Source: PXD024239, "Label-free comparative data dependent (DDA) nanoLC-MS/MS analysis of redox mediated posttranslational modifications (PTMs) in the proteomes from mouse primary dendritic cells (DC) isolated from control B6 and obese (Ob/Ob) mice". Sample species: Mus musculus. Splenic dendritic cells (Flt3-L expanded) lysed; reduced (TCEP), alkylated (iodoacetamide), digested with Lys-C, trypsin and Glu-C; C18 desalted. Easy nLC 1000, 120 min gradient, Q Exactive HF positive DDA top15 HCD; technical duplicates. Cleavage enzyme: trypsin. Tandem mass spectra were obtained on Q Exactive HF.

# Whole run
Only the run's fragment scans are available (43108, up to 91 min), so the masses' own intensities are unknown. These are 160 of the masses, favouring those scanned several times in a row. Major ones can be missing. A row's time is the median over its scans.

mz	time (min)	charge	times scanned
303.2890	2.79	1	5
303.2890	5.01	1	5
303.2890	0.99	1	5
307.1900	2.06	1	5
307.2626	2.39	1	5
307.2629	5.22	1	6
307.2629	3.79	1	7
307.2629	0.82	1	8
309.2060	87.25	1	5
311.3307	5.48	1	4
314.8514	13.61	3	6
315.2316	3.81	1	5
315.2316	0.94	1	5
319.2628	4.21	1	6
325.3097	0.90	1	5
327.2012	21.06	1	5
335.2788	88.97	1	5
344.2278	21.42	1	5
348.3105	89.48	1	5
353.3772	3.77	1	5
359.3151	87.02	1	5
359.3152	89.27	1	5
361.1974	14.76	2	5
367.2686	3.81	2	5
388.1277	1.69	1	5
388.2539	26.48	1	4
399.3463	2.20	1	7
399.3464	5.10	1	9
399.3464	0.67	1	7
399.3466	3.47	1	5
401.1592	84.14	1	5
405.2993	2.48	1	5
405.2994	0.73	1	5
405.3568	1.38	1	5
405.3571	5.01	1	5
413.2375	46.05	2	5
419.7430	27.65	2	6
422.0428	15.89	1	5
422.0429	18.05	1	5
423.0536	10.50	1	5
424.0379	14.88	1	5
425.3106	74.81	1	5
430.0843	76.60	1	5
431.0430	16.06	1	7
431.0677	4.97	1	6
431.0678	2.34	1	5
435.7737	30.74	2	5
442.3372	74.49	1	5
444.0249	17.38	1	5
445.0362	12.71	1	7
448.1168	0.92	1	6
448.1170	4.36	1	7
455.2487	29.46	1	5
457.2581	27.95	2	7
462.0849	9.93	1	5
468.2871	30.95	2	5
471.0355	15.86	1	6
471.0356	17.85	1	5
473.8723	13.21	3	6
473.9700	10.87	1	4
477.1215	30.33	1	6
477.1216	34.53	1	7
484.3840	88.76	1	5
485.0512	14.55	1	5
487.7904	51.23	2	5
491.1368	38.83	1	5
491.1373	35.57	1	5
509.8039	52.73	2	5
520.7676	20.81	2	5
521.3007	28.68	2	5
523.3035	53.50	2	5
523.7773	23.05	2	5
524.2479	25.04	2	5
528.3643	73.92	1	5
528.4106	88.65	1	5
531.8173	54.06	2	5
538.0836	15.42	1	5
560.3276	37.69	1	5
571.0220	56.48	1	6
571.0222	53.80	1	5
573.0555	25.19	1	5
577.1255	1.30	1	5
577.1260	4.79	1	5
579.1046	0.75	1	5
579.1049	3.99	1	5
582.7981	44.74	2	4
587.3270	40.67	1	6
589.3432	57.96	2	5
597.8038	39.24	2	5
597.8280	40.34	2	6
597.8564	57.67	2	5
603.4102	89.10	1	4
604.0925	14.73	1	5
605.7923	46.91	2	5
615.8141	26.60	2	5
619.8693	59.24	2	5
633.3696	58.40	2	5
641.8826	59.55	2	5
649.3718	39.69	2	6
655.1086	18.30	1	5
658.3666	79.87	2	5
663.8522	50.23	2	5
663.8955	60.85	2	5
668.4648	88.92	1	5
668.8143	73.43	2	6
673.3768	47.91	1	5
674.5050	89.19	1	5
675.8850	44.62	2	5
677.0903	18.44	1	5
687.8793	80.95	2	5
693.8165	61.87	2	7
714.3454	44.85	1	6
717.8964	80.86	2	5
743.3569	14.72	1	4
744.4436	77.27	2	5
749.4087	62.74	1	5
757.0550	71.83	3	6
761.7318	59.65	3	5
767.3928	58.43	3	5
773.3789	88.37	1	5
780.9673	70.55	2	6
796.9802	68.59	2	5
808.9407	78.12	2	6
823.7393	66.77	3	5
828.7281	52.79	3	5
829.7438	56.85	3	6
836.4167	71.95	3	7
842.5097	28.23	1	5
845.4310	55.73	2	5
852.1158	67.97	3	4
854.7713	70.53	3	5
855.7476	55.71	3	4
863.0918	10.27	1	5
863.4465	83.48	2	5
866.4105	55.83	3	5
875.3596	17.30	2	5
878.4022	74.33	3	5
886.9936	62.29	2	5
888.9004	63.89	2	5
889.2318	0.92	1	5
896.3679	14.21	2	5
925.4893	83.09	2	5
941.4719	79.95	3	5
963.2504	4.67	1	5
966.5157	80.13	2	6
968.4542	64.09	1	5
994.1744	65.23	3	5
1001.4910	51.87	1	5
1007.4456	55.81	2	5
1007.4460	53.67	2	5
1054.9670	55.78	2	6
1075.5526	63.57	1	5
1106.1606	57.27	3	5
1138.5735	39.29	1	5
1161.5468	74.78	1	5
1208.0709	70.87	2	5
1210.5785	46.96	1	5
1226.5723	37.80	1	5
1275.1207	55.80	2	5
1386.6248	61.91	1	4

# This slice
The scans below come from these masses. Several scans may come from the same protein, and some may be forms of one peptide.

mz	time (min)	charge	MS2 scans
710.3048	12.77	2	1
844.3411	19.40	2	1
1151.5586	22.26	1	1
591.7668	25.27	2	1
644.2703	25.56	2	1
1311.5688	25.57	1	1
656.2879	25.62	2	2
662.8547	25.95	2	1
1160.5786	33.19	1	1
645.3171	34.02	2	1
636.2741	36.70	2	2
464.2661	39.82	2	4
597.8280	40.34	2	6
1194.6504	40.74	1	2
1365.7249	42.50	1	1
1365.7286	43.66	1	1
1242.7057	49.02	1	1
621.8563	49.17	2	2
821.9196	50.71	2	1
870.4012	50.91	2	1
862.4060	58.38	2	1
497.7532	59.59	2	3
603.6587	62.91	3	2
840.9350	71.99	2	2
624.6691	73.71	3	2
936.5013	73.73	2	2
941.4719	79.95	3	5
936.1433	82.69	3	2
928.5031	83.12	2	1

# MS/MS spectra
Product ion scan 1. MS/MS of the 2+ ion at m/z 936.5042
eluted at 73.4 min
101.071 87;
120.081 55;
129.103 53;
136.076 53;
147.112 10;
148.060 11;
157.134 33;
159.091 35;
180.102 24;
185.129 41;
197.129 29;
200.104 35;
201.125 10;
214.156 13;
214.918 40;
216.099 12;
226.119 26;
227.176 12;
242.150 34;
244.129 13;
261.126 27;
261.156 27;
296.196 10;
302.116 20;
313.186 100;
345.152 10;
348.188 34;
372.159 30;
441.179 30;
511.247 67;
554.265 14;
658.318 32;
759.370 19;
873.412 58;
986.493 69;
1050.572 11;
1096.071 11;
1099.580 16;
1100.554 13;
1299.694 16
Peak assignments: y1 147.112, y2 261.156, y3 348.188, y4 511.247, y5 658.318, y6 759.370, y7 873.412, y8 986.493, y9 1099.580, y11 1299.694, b2 185.129, b3 313.186, y1-H2O 129.103, y2-NH3 244.129, a2 157.134, int. AQ 200.104, int. SL 201.125, int. QL-CO 214.156, int. NT 216.099, int. LI 227.176, int. QL 242.150, int. LM[Oxidation] 261.126, Imm-Q 101.071, Imm-F 120.081, Imm-Y 136.076
Interpretation: IAQLM[Oxidation]SLIINTFYSNK - 99%
From: Heat shock protein HSP 90-beta (Hsp90ab1, P11499) (or a close relative)

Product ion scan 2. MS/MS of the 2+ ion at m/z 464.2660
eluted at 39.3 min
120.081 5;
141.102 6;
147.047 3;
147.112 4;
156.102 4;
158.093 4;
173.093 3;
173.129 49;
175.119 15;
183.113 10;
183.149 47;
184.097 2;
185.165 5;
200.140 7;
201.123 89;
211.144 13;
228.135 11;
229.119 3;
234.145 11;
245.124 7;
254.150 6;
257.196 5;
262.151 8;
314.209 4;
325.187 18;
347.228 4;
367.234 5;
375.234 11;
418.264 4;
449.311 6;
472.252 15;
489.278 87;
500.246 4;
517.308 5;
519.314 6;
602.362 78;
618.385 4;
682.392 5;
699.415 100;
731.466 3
Peak assignments: y1 175.119, y2 262.151, y3 375.234, y4 489.278, y5 602.362, y6 699.415, b2 229.119, y1-NH3 158.093, y2-NH3 245.124, y4-NH3 472.252, y6-NH3 682.392, a2 201.123, int. LP-CO 183.149, int. LN-CO 200.140, int. LP 211.144, int. LN 228.135, int. PLN 325.187
Interpretation: DLPLNISR - 80%; alternatively DIPLNLSR - 15%
Leucine and isoleucine cannot be told apart here.
From: Heat shock protein HSP 90-beta (Hsp90ab1, P11499) (or a close relative)

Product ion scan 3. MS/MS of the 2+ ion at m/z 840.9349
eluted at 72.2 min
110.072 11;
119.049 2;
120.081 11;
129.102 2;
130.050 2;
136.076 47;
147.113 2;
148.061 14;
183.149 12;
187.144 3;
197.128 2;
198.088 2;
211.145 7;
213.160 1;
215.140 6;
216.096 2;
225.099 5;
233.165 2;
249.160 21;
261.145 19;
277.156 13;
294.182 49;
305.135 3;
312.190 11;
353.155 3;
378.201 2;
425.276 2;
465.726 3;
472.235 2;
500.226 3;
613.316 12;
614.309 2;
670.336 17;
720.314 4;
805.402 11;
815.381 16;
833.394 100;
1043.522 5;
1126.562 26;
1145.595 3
Peak assignments: y1 148.061, y2 261.145, b2 225.099, b3 353.155, b4 500.226, b5 613.316, b6 670.336, b7 833.394, b8 2+ 465.726, b9 1043.522, y1-H2O 130.050, b7-H2O 815.381, b10-H2O 1126.562, a7 805.402, int. PI-CO 183.149, int. IT-CO 187.144, int. IT-H2O 197.128, int. SQ-H2O 198.088, int. PI 211.145, int. IT 215.140, int. SQ 216.096, int. LY-CO 249.160, int. LY 277.156, int. PIT-H2O 294.182, int. PIT 312.190, int. TLY 378.201, int. PITL 425.276, Imm-H 110.072, Imm-F 120.081, Imm-Y 136.076
Interpretation: HSQFIGYPITLYLE - 99%
From: Heat shock protein HSP 90-beta (Hsp90ab1, P11499)

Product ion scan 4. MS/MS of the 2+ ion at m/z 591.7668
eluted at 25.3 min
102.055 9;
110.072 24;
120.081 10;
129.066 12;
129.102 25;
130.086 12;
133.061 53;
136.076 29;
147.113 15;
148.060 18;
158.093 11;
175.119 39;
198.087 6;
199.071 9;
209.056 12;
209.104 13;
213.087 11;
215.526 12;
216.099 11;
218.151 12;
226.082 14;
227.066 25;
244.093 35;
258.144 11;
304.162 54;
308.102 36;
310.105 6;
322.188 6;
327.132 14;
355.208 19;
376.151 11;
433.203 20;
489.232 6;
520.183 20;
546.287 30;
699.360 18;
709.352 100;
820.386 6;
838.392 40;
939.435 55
Peak assignments: y1 175.119, y2 304.162, y3 433.203, y4 546.287, y5 709.352, y6 838.392, y7 939.435, b2 244.093, y1-NH3 158.093, y6-H2O 820.386, b2-H2O 226.082, b2-NH3 227.066, b3-H2O 327.132, a2 216.099, Imm-E 102.055, Imm-Y 136.076
Interpretation: DQTEYLEER - 99%
From: Heat shock protein HSP 90-beta (Hsp90ab1, P11499) (or a close relative)

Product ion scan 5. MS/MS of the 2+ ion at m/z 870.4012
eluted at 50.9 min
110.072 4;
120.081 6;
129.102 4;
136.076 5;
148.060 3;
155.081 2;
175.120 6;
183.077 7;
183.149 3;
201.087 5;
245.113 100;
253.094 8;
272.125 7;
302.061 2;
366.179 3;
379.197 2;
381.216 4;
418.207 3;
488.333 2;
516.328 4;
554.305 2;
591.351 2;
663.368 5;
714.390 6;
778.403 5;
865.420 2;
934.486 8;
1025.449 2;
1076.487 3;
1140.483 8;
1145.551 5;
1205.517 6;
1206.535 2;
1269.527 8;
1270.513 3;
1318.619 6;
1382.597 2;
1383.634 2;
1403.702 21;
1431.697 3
Peak assignments: y1 148.060, y2 245.113, b4 516.328, b5 663.368, b6 778.403, b7 865.420, b8 1025.449, b9 1140.483, b10 1269.527, b11 1382.597, b6-CH4SO 714.390, b9-CH4SO 1076.487, b12-CH4SO 1431.697, a4 488.333, Imm-F 120.081
Interpretation: RVFIM[Oxidation]DSC[Carbamidomethyl]DELIPE - 99%
From: Heat shock protein HSP 90-beta (Hsp90ab1, P11499)

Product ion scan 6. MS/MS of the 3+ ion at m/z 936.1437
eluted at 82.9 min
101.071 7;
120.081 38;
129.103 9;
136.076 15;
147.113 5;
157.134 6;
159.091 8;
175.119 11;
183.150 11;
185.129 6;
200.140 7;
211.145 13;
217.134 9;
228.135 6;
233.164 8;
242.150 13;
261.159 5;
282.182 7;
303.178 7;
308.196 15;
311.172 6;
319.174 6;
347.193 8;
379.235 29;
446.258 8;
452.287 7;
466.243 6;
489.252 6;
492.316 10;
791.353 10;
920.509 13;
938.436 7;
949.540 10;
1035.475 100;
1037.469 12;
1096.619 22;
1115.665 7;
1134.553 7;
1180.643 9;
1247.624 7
Peak assignments: y1 147.113, y3 347.193, y4 446.258, y11 1247.624, b2 185.129, y1-H2O 129.103, a2 157.134, Imm-Q 101.071, Imm-F 120.081, Imm-Y 136.076
Interpretation: ALQAGADISMIGQFGVGFYSAYLVAEK - 60%
From: Heat shock protein HSP 90-beta (Hsp90ab1, P11499) (or a close relative), if the peptide is right

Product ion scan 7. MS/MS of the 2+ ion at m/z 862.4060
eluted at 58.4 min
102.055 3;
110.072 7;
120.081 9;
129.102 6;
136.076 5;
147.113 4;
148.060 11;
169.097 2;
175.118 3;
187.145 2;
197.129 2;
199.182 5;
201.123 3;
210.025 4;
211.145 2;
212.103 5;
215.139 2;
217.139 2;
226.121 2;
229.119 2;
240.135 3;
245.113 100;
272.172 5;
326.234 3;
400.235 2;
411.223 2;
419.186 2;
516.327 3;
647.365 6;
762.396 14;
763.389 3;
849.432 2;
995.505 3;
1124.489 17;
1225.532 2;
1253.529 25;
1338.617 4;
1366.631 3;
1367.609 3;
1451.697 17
Compared with scan 5, this peptide measures about 15.99 Da lighter. Shared peaks include that scan's b4, y1 and y2. Shifted by that mass: scan 5's b5 to 647.365, b6 to 762.396, b7 to 849.432, b9 to 1124.489, b10 to 1253.529.
Peak assignments: y1 148.060, y2 245.113, b4 516.327, b5 647.365, b6 762.396, b7 849.432, b9 1124.489, b10 1253.529, a10 1225.532, int. IP 211.145, Imm-E 102.055, Imm-F 120.081
Interpretation: RVFIMDSC[Carbamidomethyl]DELIPE - 99%
From: Heat shock protein HSP 90-beta (Hsp90ab1, P11499)

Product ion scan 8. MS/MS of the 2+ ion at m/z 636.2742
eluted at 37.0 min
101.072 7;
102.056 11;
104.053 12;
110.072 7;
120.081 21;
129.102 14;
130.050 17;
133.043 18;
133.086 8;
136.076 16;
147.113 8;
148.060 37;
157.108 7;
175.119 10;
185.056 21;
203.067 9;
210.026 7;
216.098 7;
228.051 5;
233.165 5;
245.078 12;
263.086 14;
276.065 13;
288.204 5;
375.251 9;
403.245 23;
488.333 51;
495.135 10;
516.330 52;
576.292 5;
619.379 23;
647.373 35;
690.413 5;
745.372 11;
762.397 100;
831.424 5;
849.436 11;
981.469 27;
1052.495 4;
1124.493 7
Relative to scan 7, the neutral mass is about 452.26 Da lighter. Recurring here: that scan's b4, b5, b6, b7, b9 and y1.
Peak assignments: y1 148.060, y2 263.086, b3 403.245, b4 516.330, b5 647.373, b6 762.397, b7 849.436, b9 1124.493, y1-H2O 130.050, y2-H2O 245.078, b6-NH3 745.372, b7-H2O 831.424, a3 375.251, a4 488.333, a5 619.379, int. DS-H2O 185.056, int. DS 203.067, int. C[Carbamidomethyl]D 276.065, Imm-E 102.056, Imm-M 104.053, Imm-F 120.081, Imm-C(cam) 133.043
Interpretation: RVFIMDSC[Carbamidomethyl]DE - 99%
From: Heat shock protein HSP 90-beta (Hsp90ab1, P11499)

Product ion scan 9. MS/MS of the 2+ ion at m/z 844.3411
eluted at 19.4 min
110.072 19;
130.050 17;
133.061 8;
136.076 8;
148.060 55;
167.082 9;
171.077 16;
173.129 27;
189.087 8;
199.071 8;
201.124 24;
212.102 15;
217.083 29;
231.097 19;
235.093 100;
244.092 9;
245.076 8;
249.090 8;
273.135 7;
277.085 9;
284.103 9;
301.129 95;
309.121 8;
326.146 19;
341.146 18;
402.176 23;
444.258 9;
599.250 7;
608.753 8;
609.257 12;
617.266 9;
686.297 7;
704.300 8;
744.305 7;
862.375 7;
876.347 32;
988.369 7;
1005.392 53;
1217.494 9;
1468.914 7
Peak assignments: y1 148.060, y2 235.093, b2 301.129, b3 402.176, b5 617.266, b6 704.300, b8 876.347, b9 1005.392, y1-H2O 130.050, y2-H2O 217.083, b9-NH3 988.369, a2 273.135, int. TS-H2O 171.077, int. SL-CO 173.129, int. TS 189.087, int. SL 201.124, int. DE 245.076, int. M[Oxidation]T 249.090, int. EM[Oxidation] 277.085, int. HTS 326.146, Imm-H 110.072, Imm-Y 136.076
Interpretation: YHTSQSGDEM[Oxidation]TSLSE - 99%
From: Heat shock protein HSP 90-beta (Hsp90ab1, P11499)

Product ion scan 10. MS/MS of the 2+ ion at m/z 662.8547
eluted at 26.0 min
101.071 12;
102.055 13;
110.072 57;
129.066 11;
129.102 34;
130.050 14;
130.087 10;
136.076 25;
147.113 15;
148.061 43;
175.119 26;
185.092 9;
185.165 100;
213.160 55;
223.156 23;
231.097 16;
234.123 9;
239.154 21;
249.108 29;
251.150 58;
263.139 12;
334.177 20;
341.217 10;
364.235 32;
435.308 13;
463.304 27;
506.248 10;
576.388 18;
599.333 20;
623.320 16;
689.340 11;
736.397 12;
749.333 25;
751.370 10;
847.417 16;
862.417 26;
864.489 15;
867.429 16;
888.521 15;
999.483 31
Peak assignments: y1 148.061, y2 249.108, y6 749.333, y7 862.417, y8 999.483, b2 213.160, b4 463.304, b5 576.388, y1-H2O 130.050, y2-H2O 231.097, a2 185.165, a4 435.308, int. LH-CO 223.156, int. LH 251.150, int. ILH 364.235, Imm-Q 101.071, Imm-E 102.055, Imm-H 110.072
Interpretation: VILHLKEDQTE - 90%
From: Heat shock protein HSP 90-beta (Hsp90ab1, P11499) (or a close relative)

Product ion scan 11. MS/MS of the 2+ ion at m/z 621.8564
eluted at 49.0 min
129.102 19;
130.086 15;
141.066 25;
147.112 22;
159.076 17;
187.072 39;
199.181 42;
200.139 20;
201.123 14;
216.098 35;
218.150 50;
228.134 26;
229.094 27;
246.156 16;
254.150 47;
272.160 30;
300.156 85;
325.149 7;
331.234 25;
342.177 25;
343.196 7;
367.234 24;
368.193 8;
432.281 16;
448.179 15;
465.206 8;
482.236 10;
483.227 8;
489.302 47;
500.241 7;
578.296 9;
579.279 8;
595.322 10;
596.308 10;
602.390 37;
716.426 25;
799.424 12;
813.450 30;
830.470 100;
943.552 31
Peak assignments: y1 147.112, y2 218.150, y3 331.234, y4 432.281, y5 489.302, y6 602.390, y7 716.426, y8 830.470, y9 943.552, b2 187.072, b3 300.156, y1-H2O 129.102, y1-NH3 130.086, y2-H2O 200.139, y2-NH3 201.123, y8-NH3 813.450, a2 159.076, a3 272.160, int. IN 228.134, int. NN 229.094, int. INN 342.177, int. GTIA 343.196
Interpretation: ADLINNLGTIAK - 99%
From: Heat shock protein HSP 90-beta (Hsp90ab1, P11499) (or a close relative)

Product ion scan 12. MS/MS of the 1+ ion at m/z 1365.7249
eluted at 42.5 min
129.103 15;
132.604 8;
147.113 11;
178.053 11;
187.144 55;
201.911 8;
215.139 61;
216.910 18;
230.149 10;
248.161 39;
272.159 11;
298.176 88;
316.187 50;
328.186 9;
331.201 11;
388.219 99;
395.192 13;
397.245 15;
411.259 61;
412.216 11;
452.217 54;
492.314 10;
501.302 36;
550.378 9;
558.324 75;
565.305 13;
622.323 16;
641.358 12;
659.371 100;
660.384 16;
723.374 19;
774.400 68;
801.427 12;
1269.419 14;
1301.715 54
Peak assignments: y1 147.113, y2 248.161, y3 395.192, y4 452.217, y5 565.305, y6 622.323, y7 723.374, b2 215.139, b3 316.187, b8 801.427, y1-H2O 129.103, y2-H2O 230.149, y4-CH4SO 388.219, y5-CH4SO 501.302, y6-CH4SO 558.324, y7-CH4SO 659.371, y8-CH4SO 774.400, a2 187.144, int. TGI 272.159, int. IVD 328.186
Interpretation: TLTIVDTGIGM[Oxidation]TK - 50%; alternatively TLTLVDTGIGM[Oxidation]TK - 50%
Leucine and isoleucine cannot be told apart here.
From: Heat shock protein HSP 90-beta (Hsp90ab1, P11499) (or a close relative)

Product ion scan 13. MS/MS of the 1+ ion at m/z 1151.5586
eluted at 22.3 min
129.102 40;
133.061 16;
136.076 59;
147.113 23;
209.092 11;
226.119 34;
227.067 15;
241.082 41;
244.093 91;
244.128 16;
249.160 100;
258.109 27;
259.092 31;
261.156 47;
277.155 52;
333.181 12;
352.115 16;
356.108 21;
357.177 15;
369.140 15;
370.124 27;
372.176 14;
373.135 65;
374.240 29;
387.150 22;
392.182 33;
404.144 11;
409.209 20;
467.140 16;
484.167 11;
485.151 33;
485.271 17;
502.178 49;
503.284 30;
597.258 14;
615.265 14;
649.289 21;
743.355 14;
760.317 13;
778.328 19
Peak assignments: y1 147.113, y2 261.156, y3 374.240, y4 503.284, b2 277.155, b3 392.182, b5 649.289, b6 778.328, y1-H2O 129.102, y4-H2O 485.271, y6-NH3 743.355, b6-H2O 760.317, a2 249.160, int. IDQ 357.177, int. QEE-H2O 369.140, int. EEL 372.176, int. DQE 373.135, int. QEE 387.150, int. DQEE 502.178, Imm-Y 136.076
Interpretation: YIDQEELNK - 99%
From: Heat shock protein HSP 90-beta (Hsp90ab1, P11499) (or a close relative)

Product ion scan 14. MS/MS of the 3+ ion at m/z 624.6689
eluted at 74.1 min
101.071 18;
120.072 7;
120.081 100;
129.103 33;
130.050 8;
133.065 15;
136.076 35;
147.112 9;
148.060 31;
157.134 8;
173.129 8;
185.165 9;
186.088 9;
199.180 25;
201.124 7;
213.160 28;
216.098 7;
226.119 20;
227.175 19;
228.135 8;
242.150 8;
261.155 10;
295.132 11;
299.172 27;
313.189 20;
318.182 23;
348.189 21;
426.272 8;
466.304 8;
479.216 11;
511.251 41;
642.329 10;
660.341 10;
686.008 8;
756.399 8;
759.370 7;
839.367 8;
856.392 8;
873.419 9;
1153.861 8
The same neutral mass as scan 1, in a different charge state. Shared peaks include that scan's b3, y1, y2, y3, y4, y6 and y7.
Peak assignments: y1 147.112, y2 261.155, y3 348.189, y4 511.251, y6 759.370, y7 873.419, b3 313.189, b4 426.272, b6 660.341, y1-H2O 129.103, y7-NH3 856.392, b6-H2O 642.329, b7-NH3 756.399, a2 157.134, int. SL-CO 173.129, int. LI-CO 199.180, int. SL 201.124, int. NT 216.098, int. LI 227.175, int. IN 228.135, int. QL 242.150, Imm-Q 101.071, Imm-F 120.081, Imm-Y 136.076
Interpretation: IAQLM[Oxidation]SLIINTFYSNK - 99%
From: Heat shock protein HSP 90-beta (Hsp90ab1, P11499) (or a close relative)

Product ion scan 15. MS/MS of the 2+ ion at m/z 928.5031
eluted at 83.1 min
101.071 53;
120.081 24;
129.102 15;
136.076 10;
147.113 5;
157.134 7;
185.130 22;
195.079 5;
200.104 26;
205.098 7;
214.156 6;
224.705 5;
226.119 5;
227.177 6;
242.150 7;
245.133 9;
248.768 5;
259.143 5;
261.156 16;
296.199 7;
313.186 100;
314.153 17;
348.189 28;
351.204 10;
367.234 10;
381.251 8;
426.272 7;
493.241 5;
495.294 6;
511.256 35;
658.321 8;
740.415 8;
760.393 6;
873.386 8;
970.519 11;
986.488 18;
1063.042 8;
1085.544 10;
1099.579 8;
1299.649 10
Compared with scan 14, this peptide measures about 15.99 Da lighter. Recurring here: that scan's b3, b4, y1, y2, y3 and y4.
Peak assignments: y1 147.113, y2 261.156, y3 348.189, y4 511.256, y5 658.321, y8 986.488, y9 1099.579, b2 185.130, b3 313.186, b4 426.272, y1-H2O 129.102, y4-H2O 493.241, a2 157.134, int. AQ 200.104, int. QL-CO 214.156, int. LI 227.177, int. QL 242.150, int. LM 245.133, Imm-Q 101.071, Imm-F 120.081, Imm-Y 136.076
Interpretation: IAQLMSLIINTFYSNK - 99%
From: Heat shock protein HSP 90-beta (Hsp90ab1, P11499) (or a close relative)

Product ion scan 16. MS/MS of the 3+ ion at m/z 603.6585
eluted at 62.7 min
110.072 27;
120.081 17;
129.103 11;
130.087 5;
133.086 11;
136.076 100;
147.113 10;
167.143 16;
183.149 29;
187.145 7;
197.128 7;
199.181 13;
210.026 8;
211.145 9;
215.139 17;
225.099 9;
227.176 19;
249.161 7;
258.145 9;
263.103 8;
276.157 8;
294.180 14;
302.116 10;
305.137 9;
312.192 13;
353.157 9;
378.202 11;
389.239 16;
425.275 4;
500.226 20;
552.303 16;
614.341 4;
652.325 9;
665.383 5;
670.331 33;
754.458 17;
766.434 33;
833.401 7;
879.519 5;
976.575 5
Relative to scan 3, the neutral mass is about 128.10 Da heavier. Shared peaks include scan 3's b2, b3, b4, b6 and b7. Moved by the same mass: that scan's y1 to 276.157 (y2 here), y2 to 389.239 (y3 here).
Peak assignments: y1 147.113, y2 276.157, y3 389.239, y4 552.303, y5 665.383, y6 766.434, y7 879.519, y8 976.575, b2 225.099, b3 353.157, b4 500.226, b6 670.331, b7 833.401, y1-H2O 129.103, y1-NH3 130.087, y2-H2O 258.145, b6-H2O 652.325, int. PI-CO 183.149, int. IT-CO 187.145, int. IT-H2O 197.128, int. PI 211.145, int. IT 215.139, int. PIT-H2O 294.180, int. PIT 312.192, int. TLY 378.202, int. PITL 425.275, Imm-H 110.072, Imm-F 120.081, Imm-Y 136.076
Interpretation: HSQFIGYPITLYLEK - 99%
From: Heat shock protein HSP 90-beta (Hsp90ab1, P11499)

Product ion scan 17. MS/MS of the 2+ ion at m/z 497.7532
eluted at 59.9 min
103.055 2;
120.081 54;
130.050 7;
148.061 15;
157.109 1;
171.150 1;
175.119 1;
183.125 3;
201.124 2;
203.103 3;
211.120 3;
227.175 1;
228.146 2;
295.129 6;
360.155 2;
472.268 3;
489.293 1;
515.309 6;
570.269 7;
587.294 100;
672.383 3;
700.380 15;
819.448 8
Peak assignments: y1 148.061, y2 295.129, b2 228.146, b4 472.268, b5 587.294, b6 700.380, y1-H2O 130.050, b2-NH3 211.120, b5-NH3 570.269, a6 672.383, int. PFD 360.155, Imm-F 120.081
Interpretation: RAPFDLFE - 99%
From: Heat shock protein HSP 90-beta (Hsp90ab1, P11499) (or a close relative)

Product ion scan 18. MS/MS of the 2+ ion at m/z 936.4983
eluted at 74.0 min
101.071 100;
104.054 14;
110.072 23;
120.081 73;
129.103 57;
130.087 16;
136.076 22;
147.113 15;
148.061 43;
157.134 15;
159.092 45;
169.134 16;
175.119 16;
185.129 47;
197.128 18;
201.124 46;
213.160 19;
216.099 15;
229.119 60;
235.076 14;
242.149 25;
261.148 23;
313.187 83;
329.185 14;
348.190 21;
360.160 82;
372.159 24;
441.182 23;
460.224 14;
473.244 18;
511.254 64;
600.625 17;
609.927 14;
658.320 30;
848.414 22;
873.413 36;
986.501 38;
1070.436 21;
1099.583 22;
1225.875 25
Same neutral mass as scan 14, in a different charge state and at about the same time. Recurring here: scan 14's b3, y1, y3, y4 and y7.
Peak assignments: y1 147.113, y3 348.190, y4 511.254, y5 658.320, y7 873.413, y8 986.501, y9 1099.583, b2 185.129, b3 313.187, y1-H2O 129.103, y1-NH3 130.087, a2 157.134, int. INT 329.185, int. AQLM[Oxidation] 460.224, Imm-Q 101.071, Imm-M 104.054, Imm-F 120.081, Imm-Y 136.076
Interpretation: IAQLM[Oxidation]SLIINTFYSNK - 99%
From: Heat shock protein HSP 90-beta (Hsp90ab1, P11499) (or a close relative)

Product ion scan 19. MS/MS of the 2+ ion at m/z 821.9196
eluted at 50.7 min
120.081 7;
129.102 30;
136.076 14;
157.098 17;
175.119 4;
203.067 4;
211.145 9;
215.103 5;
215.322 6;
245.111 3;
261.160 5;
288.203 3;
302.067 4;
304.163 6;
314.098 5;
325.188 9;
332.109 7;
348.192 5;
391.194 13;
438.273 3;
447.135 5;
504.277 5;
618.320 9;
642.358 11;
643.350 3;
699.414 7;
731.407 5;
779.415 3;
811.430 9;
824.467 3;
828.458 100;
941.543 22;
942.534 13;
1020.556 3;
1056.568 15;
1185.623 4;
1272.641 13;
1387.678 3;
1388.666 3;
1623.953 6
Peak assignments: y2 304.163, y3 391.194, y4 504.277, y5 618.320, y6 731.407, y7 828.458, y8 941.543, y9 1056.568, y10 1185.623, y11 1272.641, y12 1387.678, b2 157.098, y7-NH3 811.430, a2 129.102, int. DS 203.067, int. LP 211.145, int. VD 215.103, int. DSE-H2O 314.098, int. PLN 325.188, int. DSE 332.109, int. LPLN 438.273, int. DSED 447.135
Interpretation: GVVDSEDLPLNISRE - 80%; alternatively GVVDSEDIPLNLSRE - 15%
Leucine and isoleucine cannot be told apart here.
From: Heat shock protein HSP 90-beta (Hsp90ab1, P11499) (or a close relative)

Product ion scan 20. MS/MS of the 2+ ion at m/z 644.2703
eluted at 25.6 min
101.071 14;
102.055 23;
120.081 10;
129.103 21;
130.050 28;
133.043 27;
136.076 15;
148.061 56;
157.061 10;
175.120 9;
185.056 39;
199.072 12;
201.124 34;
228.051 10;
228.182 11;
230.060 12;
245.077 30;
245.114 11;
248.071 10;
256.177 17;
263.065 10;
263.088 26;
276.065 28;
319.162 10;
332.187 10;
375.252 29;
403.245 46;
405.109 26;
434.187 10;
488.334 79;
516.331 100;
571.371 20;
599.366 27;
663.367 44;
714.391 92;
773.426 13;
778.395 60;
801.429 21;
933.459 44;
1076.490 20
Relative to scan 8, this peptide measures about 15.99 Da heavier. The peaks in common include scan 8's b3, b4, y1 and y2. Moved by the same mass: scan 8's b5 to 663.367, b6 to 778.395.
Peak assignments: y1 148.061, y2 263.088, b2 256.177, b3 403.245, b4 516.331, b5 663.367, b5 2+ 332.187, b6 778.395, y1-H2O 130.050, y2-H2O 245.077, y3-H2O 405.109, b5-CH4SO 599.366, b6-CH4SO 714.391, b7-CH4SO 801.429, b9-CH4SO 1076.490, a2 228.182, a3 375.252, a4 488.334, int. SC[Carbamidomethyl]-H2O 230.060, int. SC[Carbamidomethyl] 248.071, int. C[Carbamidomethyl]D 276.065, Imm-E 102.055, Imm-F 120.081, Imm-C(cam) 133.043
Interpretation: RVFIM[Oxidation]DSC[Carbamidomethyl]DE - 99%
From: Heat shock protein HSP 90-beta (Hsp90ab1, P11499)

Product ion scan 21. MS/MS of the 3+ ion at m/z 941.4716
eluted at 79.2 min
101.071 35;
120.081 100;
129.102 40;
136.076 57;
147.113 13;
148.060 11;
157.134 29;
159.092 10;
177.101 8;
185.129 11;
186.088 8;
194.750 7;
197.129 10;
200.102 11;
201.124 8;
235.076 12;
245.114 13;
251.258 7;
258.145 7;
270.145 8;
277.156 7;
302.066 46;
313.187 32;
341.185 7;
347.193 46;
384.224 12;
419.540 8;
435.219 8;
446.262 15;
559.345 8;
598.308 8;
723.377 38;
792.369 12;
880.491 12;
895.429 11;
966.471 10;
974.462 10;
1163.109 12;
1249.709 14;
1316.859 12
Peak assignments: y1 147.113, y3 347.193, y4 446.262, y5 559.345, b2 185.129, b3 313.187, b4 384.224, b10 974.462, y1-H2O 129.102, y2-H2O 258.145, a2 157.134, int. GQ 186.088, int. QA 200.102, int. IS 201.124, int. SM[Oxidation] 235.076, int. YL 277.156, Imm-Q 101.071, Imm-F 120.081, Imm-Y 136.076
Interpretation: ALQAGADISM[Oxidation]IGQFGVGFYSAYLVAEK - 90%
From: Heat shock protein HSP 90-beta (Hsp90ab1, P11499) (or a close relative)

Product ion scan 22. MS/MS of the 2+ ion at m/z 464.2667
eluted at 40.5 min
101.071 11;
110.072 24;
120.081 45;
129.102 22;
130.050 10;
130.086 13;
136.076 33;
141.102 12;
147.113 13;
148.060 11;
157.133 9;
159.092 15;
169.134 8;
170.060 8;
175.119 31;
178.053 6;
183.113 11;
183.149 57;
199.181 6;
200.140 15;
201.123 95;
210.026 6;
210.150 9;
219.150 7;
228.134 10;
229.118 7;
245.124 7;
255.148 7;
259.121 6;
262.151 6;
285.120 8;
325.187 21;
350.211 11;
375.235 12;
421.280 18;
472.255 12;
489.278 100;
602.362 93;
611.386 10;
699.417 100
Peak assignments: y1 175.119, y2 262.151, y3 375.235, y4 489.278, y5 602.362, y6 699.417, y6 2+ 350.211, b2 229.118, y2-NH3 245.124, y4-NH3 472.255, a2 201.123, int. LN-CO 200.140, int. LN 228.134, int. PLN 325.187
Interpretation: DLPLNISR - 80%; alternatively DIPLNLSR - 15%
Leucine and isoleucine cannot be told apart here.
From: Heat shock protein HSP 90-beta (Hsp90ab1, P11499) (or a close relative)

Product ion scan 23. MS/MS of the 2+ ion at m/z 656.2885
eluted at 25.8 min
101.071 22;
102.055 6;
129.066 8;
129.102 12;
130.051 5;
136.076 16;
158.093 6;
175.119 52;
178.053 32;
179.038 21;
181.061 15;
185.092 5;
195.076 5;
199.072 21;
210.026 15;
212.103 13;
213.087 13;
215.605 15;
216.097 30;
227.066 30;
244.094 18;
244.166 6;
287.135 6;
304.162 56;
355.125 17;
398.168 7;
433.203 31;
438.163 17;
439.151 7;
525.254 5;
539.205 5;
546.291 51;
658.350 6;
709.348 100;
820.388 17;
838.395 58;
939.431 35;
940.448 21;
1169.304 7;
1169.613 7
Against scan 4, this peptide measures about 129.04 Da heavier. The peaks in common include that scan's y1, y2, y3, y4, y5, y6 and y7.
Peak assignments: y1 175.119, y2 304.162, y3 433.203, y4 546.291, y5 709.348, y6 838.395, y7 939.431, y1-NH3 158.093, y2-NH3 287.135, y6-H2O 820.388, y8-H2O 2+ 525.254, b2-H2O 227.066, b3-H2O 355.125, a1 102.055, int. DQ-CO 216.097, int. DQ 244.094, Imm-Q 101.071, Imm-Y 136.076
Interpretation: EDQTEYLEER - 99%
From: Heat shock protein HSP 90-beta (Hsp90ab1, P11499) (or a close relative)

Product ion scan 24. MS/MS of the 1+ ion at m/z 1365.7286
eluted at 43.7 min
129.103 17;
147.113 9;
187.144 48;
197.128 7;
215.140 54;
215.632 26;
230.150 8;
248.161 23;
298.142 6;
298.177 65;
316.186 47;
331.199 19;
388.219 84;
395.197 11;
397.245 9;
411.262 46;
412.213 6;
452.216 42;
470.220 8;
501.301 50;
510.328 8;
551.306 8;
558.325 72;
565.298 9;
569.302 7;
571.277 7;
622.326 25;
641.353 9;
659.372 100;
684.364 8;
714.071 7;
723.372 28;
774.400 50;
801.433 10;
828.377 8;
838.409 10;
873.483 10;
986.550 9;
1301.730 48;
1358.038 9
Peak assignments: y1 147.113, y2 248.161, y3 395.197, y4 452.216, y5 565.298, y6 622.326, y7 723.372, y8 838.409, b2 215.140, b3 316.186, b8 801.433, y1-H2O 129.103, y2-H2O 230.150, y3-CH4SO 331.199, y4-CH4SO 388.219, y5-CH4SO 501.301, y6-CH4SO 558.325, y7-CH4SO 659.372, y8-CH4SO 774.400, y10-CH4SO 986.550, a2 187.144, p-CH4SO 1301.730
Interpretation: TLTIVDTGIGM[Oxidation]TK - 50%; alternatively TLTLVDTGIGM[Oxidation]TK - 50%
Leucine and isoleucine cannot be told apart here.
From: Heat shock protein HSP 90-beta (Hsp90ab1, P11499) (or a close relative)

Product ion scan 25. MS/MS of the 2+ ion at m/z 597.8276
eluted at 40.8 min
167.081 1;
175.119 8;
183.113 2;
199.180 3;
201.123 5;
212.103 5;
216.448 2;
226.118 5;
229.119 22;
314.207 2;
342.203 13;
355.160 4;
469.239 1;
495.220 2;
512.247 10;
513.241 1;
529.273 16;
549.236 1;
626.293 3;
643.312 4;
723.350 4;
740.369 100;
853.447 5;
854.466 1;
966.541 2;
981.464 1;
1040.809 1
Peak assignments: y1 175.119, y4 529.273, y5 643.312, y6 740.369, y7 853.447, y8 966.541, b2 229.119, b3 342.203, y4-NH3 512.247, y5-NH3 626.293, a2 201.123, a3 314.207, int. PN 212.103, int. PQ 226.118, int. PQE 355.160
Interpretation: IDIIPNPQER - 99%
From: Heat shock protein HSP 90-beta (Hsp90ab1, P11499)

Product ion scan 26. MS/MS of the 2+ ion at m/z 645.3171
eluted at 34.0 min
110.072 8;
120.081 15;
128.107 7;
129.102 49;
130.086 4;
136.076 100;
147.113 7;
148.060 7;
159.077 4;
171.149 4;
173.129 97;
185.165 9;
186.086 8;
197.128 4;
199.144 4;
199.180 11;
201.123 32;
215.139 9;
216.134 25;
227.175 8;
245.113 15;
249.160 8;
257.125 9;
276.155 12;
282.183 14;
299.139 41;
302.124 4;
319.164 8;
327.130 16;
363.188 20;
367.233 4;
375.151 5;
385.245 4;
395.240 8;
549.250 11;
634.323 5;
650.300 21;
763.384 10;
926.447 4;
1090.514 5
Peak assignments: y1 148.060, y2 276.155, y3 363.188, y5 549.250, y6 650.300, y7 763.384, y8 926.447, b2 201.123, a2 173.129, int. TG 159.077, int. IT-H2O 197.128, int. IT 215.139, int. SK 216.134, int. TGES 375.151, Imm-Y 136.076
Interpretation: SIYYITGESKE - 99%
From: Heat shock protein HSP 90-beta (Hsp90ab1, P11499)

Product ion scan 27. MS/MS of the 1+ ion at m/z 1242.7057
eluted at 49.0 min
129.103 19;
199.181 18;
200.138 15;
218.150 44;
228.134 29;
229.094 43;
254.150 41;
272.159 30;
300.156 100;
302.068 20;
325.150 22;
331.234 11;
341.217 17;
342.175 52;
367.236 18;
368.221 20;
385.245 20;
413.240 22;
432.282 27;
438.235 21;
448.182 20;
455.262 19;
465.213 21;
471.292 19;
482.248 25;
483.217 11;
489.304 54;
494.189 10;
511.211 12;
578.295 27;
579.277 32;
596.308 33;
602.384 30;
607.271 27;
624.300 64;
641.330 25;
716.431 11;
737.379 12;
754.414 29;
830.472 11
Same neutral mass as scan 11, at another charge and at about the same time. The peaks in common include scan 11's b3, y2, y3, y4, y5, y6, y7 and y8.
Peak assignments: y2 218.150, y3 331.234, y4 432.282, y5 489.304, y6 602.384, y7 716.431, y8 830.472, b3 300.156, b4 413.240, b6 641.330, b7 754.414, y1-H2O 129.103, y2-H2O 200.138, b6-NH3 624.300, b7-NH3 737.379, a3 272.159, a4 385.245, int. IN 228.134, int. NN 229.094, int. LIN 341.217, int. INN 342.175, int. LINN 455.262
Interpretation: ADLINNLGTIAK - 99%
From: Heat shock protein HSP 90-beta (Hsp90ab1, P11499) (or a close relative)

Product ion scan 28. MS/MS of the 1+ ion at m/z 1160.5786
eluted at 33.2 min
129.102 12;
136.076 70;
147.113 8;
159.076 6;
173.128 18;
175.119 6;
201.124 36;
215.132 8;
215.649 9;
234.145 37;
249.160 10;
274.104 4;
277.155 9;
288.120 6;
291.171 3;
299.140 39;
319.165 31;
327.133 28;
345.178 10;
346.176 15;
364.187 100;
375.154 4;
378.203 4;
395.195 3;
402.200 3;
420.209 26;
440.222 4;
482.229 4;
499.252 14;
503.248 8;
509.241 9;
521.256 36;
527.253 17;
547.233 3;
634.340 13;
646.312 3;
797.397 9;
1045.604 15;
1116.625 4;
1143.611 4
Against scan 26, this peptide measures about 129.05 Da lighter. Recurring here: scan 26's b2. Moved by the same mass: that scan's y3 to 234.145 (y2 here), y5 to 420.209 (y4 here), y6 to 521.256 (y5 here), y7 to 634.340 (y6 here), y8 to 797.397 (y7 here).
Peak assignments: y1 147.113, y2 234.145, y4 420.209, y5 521.256, y6 634.340, y7 797.397, b2 201.124, b3 364.187, b4 527.253, y1-H2O 129.102, y3-H2O 345.178, y4-H2O 402.200, y5-H2O 503.248, a2 173.128, int. TG 159.076, int. IY-CO 249.160, int. GES 274.104, int. IY 277.155, int. TGE 288.120, int. YY-CO 299.140, int. YY 327.133, int. TGES 375.154, int. YIT 378.203, Imm-Y 136.076
Interpretation: SIYYITGESK - 99%
From: Heat shock protein HSP 90-beta (Hsp90ab1, P11499)

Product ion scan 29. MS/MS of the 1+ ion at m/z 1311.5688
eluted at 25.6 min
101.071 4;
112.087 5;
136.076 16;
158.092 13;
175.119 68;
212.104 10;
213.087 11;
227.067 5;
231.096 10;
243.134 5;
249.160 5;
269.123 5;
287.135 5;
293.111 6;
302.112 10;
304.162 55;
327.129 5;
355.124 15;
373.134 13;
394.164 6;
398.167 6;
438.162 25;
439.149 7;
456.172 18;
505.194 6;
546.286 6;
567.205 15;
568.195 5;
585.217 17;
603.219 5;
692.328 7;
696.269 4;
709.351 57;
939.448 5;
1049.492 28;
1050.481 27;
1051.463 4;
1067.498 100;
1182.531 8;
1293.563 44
The same neutral mass as scan 23, in a different charge state and at about the same time. Recurring here: scan 23's y1, y2, y4, y5 and y7.
Peak assignments: y1 175.119, y2 304.162, y4 546.286, y5 709.351, y7 939.448, y8 1067.498, y9 1182.531, b3 373.134, b5 603.219, y5-NH3 692.328, y8-H2O 1049.492, y8-NH3 1050.481, b5-H2O 585.217, p-H2O 1293.563, int. TE-H2O 213.087, int. TE 231.096, int. LE 243.134, int. EY 293.111, Imm-Q 101.071, Imm-R-NH3 112.087, Imm-Y 136.076
Interpretation: EDQTEYLEER - 99%
From: Heat shock protein HSP 90-beta (Hsp90ab1, P11499) (or a close relative)

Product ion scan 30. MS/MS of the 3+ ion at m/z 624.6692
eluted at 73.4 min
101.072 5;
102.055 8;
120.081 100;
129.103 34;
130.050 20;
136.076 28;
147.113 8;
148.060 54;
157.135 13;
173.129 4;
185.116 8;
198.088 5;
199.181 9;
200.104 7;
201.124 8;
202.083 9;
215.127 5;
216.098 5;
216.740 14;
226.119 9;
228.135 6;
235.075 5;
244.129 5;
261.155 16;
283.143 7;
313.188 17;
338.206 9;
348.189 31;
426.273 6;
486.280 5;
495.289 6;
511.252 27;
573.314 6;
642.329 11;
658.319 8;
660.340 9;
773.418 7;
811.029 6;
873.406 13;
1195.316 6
The same precursor as scan 14. Recurring here: scan 14's b3, b4, b6, y1, y2, y3, y4 and y7.
Peak assignments: y1 147.113, y2 261.155, y3 348.189, y4 511.252, y5 658.319, y7 873.406, b3 313.188, b4 426.273, b5 573.314, b6 660.340, b7 773.418, y1-H2O 129.103, y2-NH3 244.129, b6-H2O 642.329, a2 157.135, int. SL-CO 173.129, int. NT-H2O 198.088, int. AQ 200.104, int. SL 201.124, int. SN 202.083, int. NT 216.098, int. IN 228.135, int. M[Oxidation]S 235.075, Imm-Q 101.072, Imm-F 120.081, Imm-Y 136.076
Interpretation: IAQLM[Oxidation]SLIINTFYSNK - 99%
From: Heat shock protein HSP 90-beta (Hsp90ab1, P11499) (or a close relative)

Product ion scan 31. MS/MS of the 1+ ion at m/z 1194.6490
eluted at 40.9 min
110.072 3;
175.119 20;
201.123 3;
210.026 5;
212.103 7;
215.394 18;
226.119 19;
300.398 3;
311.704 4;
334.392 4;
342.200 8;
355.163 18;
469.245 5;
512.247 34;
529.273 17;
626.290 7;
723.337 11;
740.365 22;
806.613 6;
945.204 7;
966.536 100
Same neutral mass as scan 25, at another charge and at about the same time. Recurring here: scan 25's b3, y1, y4, y6 and y8.
Peak assignments: y1 175.119, y4 529.273, y6 740.365, y8 966.536, b3 342.200, y5-NH3 626.290, y6-NH3 723.337, a2 201.123, int. PN 212.103, int. PQ 226.119, int. PQE 355.163
Interpretation: IDIIPNPQER - 98%
From: Heat shock protein HSP 90-beta (Hsp90ab1, P11499)

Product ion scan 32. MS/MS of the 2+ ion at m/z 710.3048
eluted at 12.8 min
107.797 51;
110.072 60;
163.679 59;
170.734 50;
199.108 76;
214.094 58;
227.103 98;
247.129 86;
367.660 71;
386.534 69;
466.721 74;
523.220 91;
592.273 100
Peak assignments: y2 247.129, b2 227.103, b5 592.273, a2 199.108, Imm-H 110.072
Interpretation: PEEVHHGEEEVE - 70%
From: Heat shock protein HSP 90-beta (Hsp90ab1, P11499), if the peptide is right

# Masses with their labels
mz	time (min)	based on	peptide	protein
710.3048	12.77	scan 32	PEEVHHGEEEVE (uncertain)	Hsp90ab1, if the peptide is right
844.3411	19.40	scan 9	YHTSQSGDEM[Oxidation]TSLSE	Hsp90ab1
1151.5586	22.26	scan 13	YIDQEELNK	Hsp90ab1 (or a close relative)
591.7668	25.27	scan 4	DQTEYLEER	Hsp90ab1 (or a close relative)
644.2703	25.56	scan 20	RVFIM[Oxidation]DSC[Carbamidomethyl]DE	Hsp90ab1
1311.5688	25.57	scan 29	EDQTEYLEER	Hsp90ab1 (or a close relative)
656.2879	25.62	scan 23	EDQTEYLEER	Hsp90ab1 (or a close relative)
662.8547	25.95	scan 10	VILHLKEDQTE	Hsp90ab1 (or a close relative)
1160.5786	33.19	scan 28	SIYYITGESK	Hsp90ab1
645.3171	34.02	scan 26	SIYYITGESKE	Hsp90ab1
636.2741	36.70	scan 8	RVFIMDSC[Carbamidomethyl]DE	Hsp90ab1
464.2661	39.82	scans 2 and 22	DLPLNISR (I or L uncertain)	Hsp90ab1 (or a close relative)
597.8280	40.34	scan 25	IDIIPNPQER	Hsp90ab1
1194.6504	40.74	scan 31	IDIIPNPQER	Hsp90ab1
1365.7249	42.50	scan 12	TLTIVDTGIGM[Oxidation]TK (I or L uncertain)	Hsp90ab1 (or a close relative)
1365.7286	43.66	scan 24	TLTIVDTGIGM[Oxidation]TK (I or L uncertain)	Hsp90ab1 (or a close relative)
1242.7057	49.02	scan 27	ADLINNLGTIAK	Hsp90ab1 (or a close relative)
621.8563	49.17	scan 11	ADLINNLGTIAK	Hsp90ab1 (or a close relative)
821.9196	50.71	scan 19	GVVDSEDLPLNISRE (I or L uncertain)	Hsp90ab1 (or a close relative)
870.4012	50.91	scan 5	RVFIM[Oxidation]DSC[Carbamidomethyl]DELIPE	Hsp90ab1
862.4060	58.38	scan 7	RVFIMDSC[Carbamidomethyl]DELIPE	Hsp90ab1
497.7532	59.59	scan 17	RAPFDLFE	Hsp90ab1 (or a close relative)
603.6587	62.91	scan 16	HSQFIGYPITLYLEK	Hsp90ab1
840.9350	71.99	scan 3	HSQFIGYPITLYLE	Hsp90ab1
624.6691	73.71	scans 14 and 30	IAQLM[Oxidation]SLIINTFYSNK	Hsp90ab1 (or a close relative)
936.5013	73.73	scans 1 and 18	IAQLM[Oxidation]SLIINTFYSNK	Hsp90ab1 (or a close relative)
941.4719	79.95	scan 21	ALQAGADISM[Oxidation]IGQFGVGFYSAYLVAEK	Hsp90ab1 (or a close relative)
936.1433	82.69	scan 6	ALQAGADISMIGQFGVGFYSAYLVAEK (uncertain)	Hsp90ab1 (or a close relative), if the peptide is right
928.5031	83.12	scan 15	IAQLMSLIINTFYSNK	Hsp90ab1 (or a close relative)

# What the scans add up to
- Scans 1, 2, 3, 4, 5, 7, 8, 9, 10, 11, 12, 13, 14, 15, 16, 17, 18, 19, 20, 21, 22, 23, 24, 25, 26, 27, 28, 29, 30 and 31: 19 peptides of Heat shock protein HSP 90-beta (Hsp90ab1, P11499). These scans cover residues 21-36, 73-107, 116-142, 181-196, 205-219, 276-284, 338-345, 359-372, 379-393, 457-471 and 482-492 of its 724 residues. 11 of the peptides could also come from a close relative. Scans 6 and 32 may belong here too.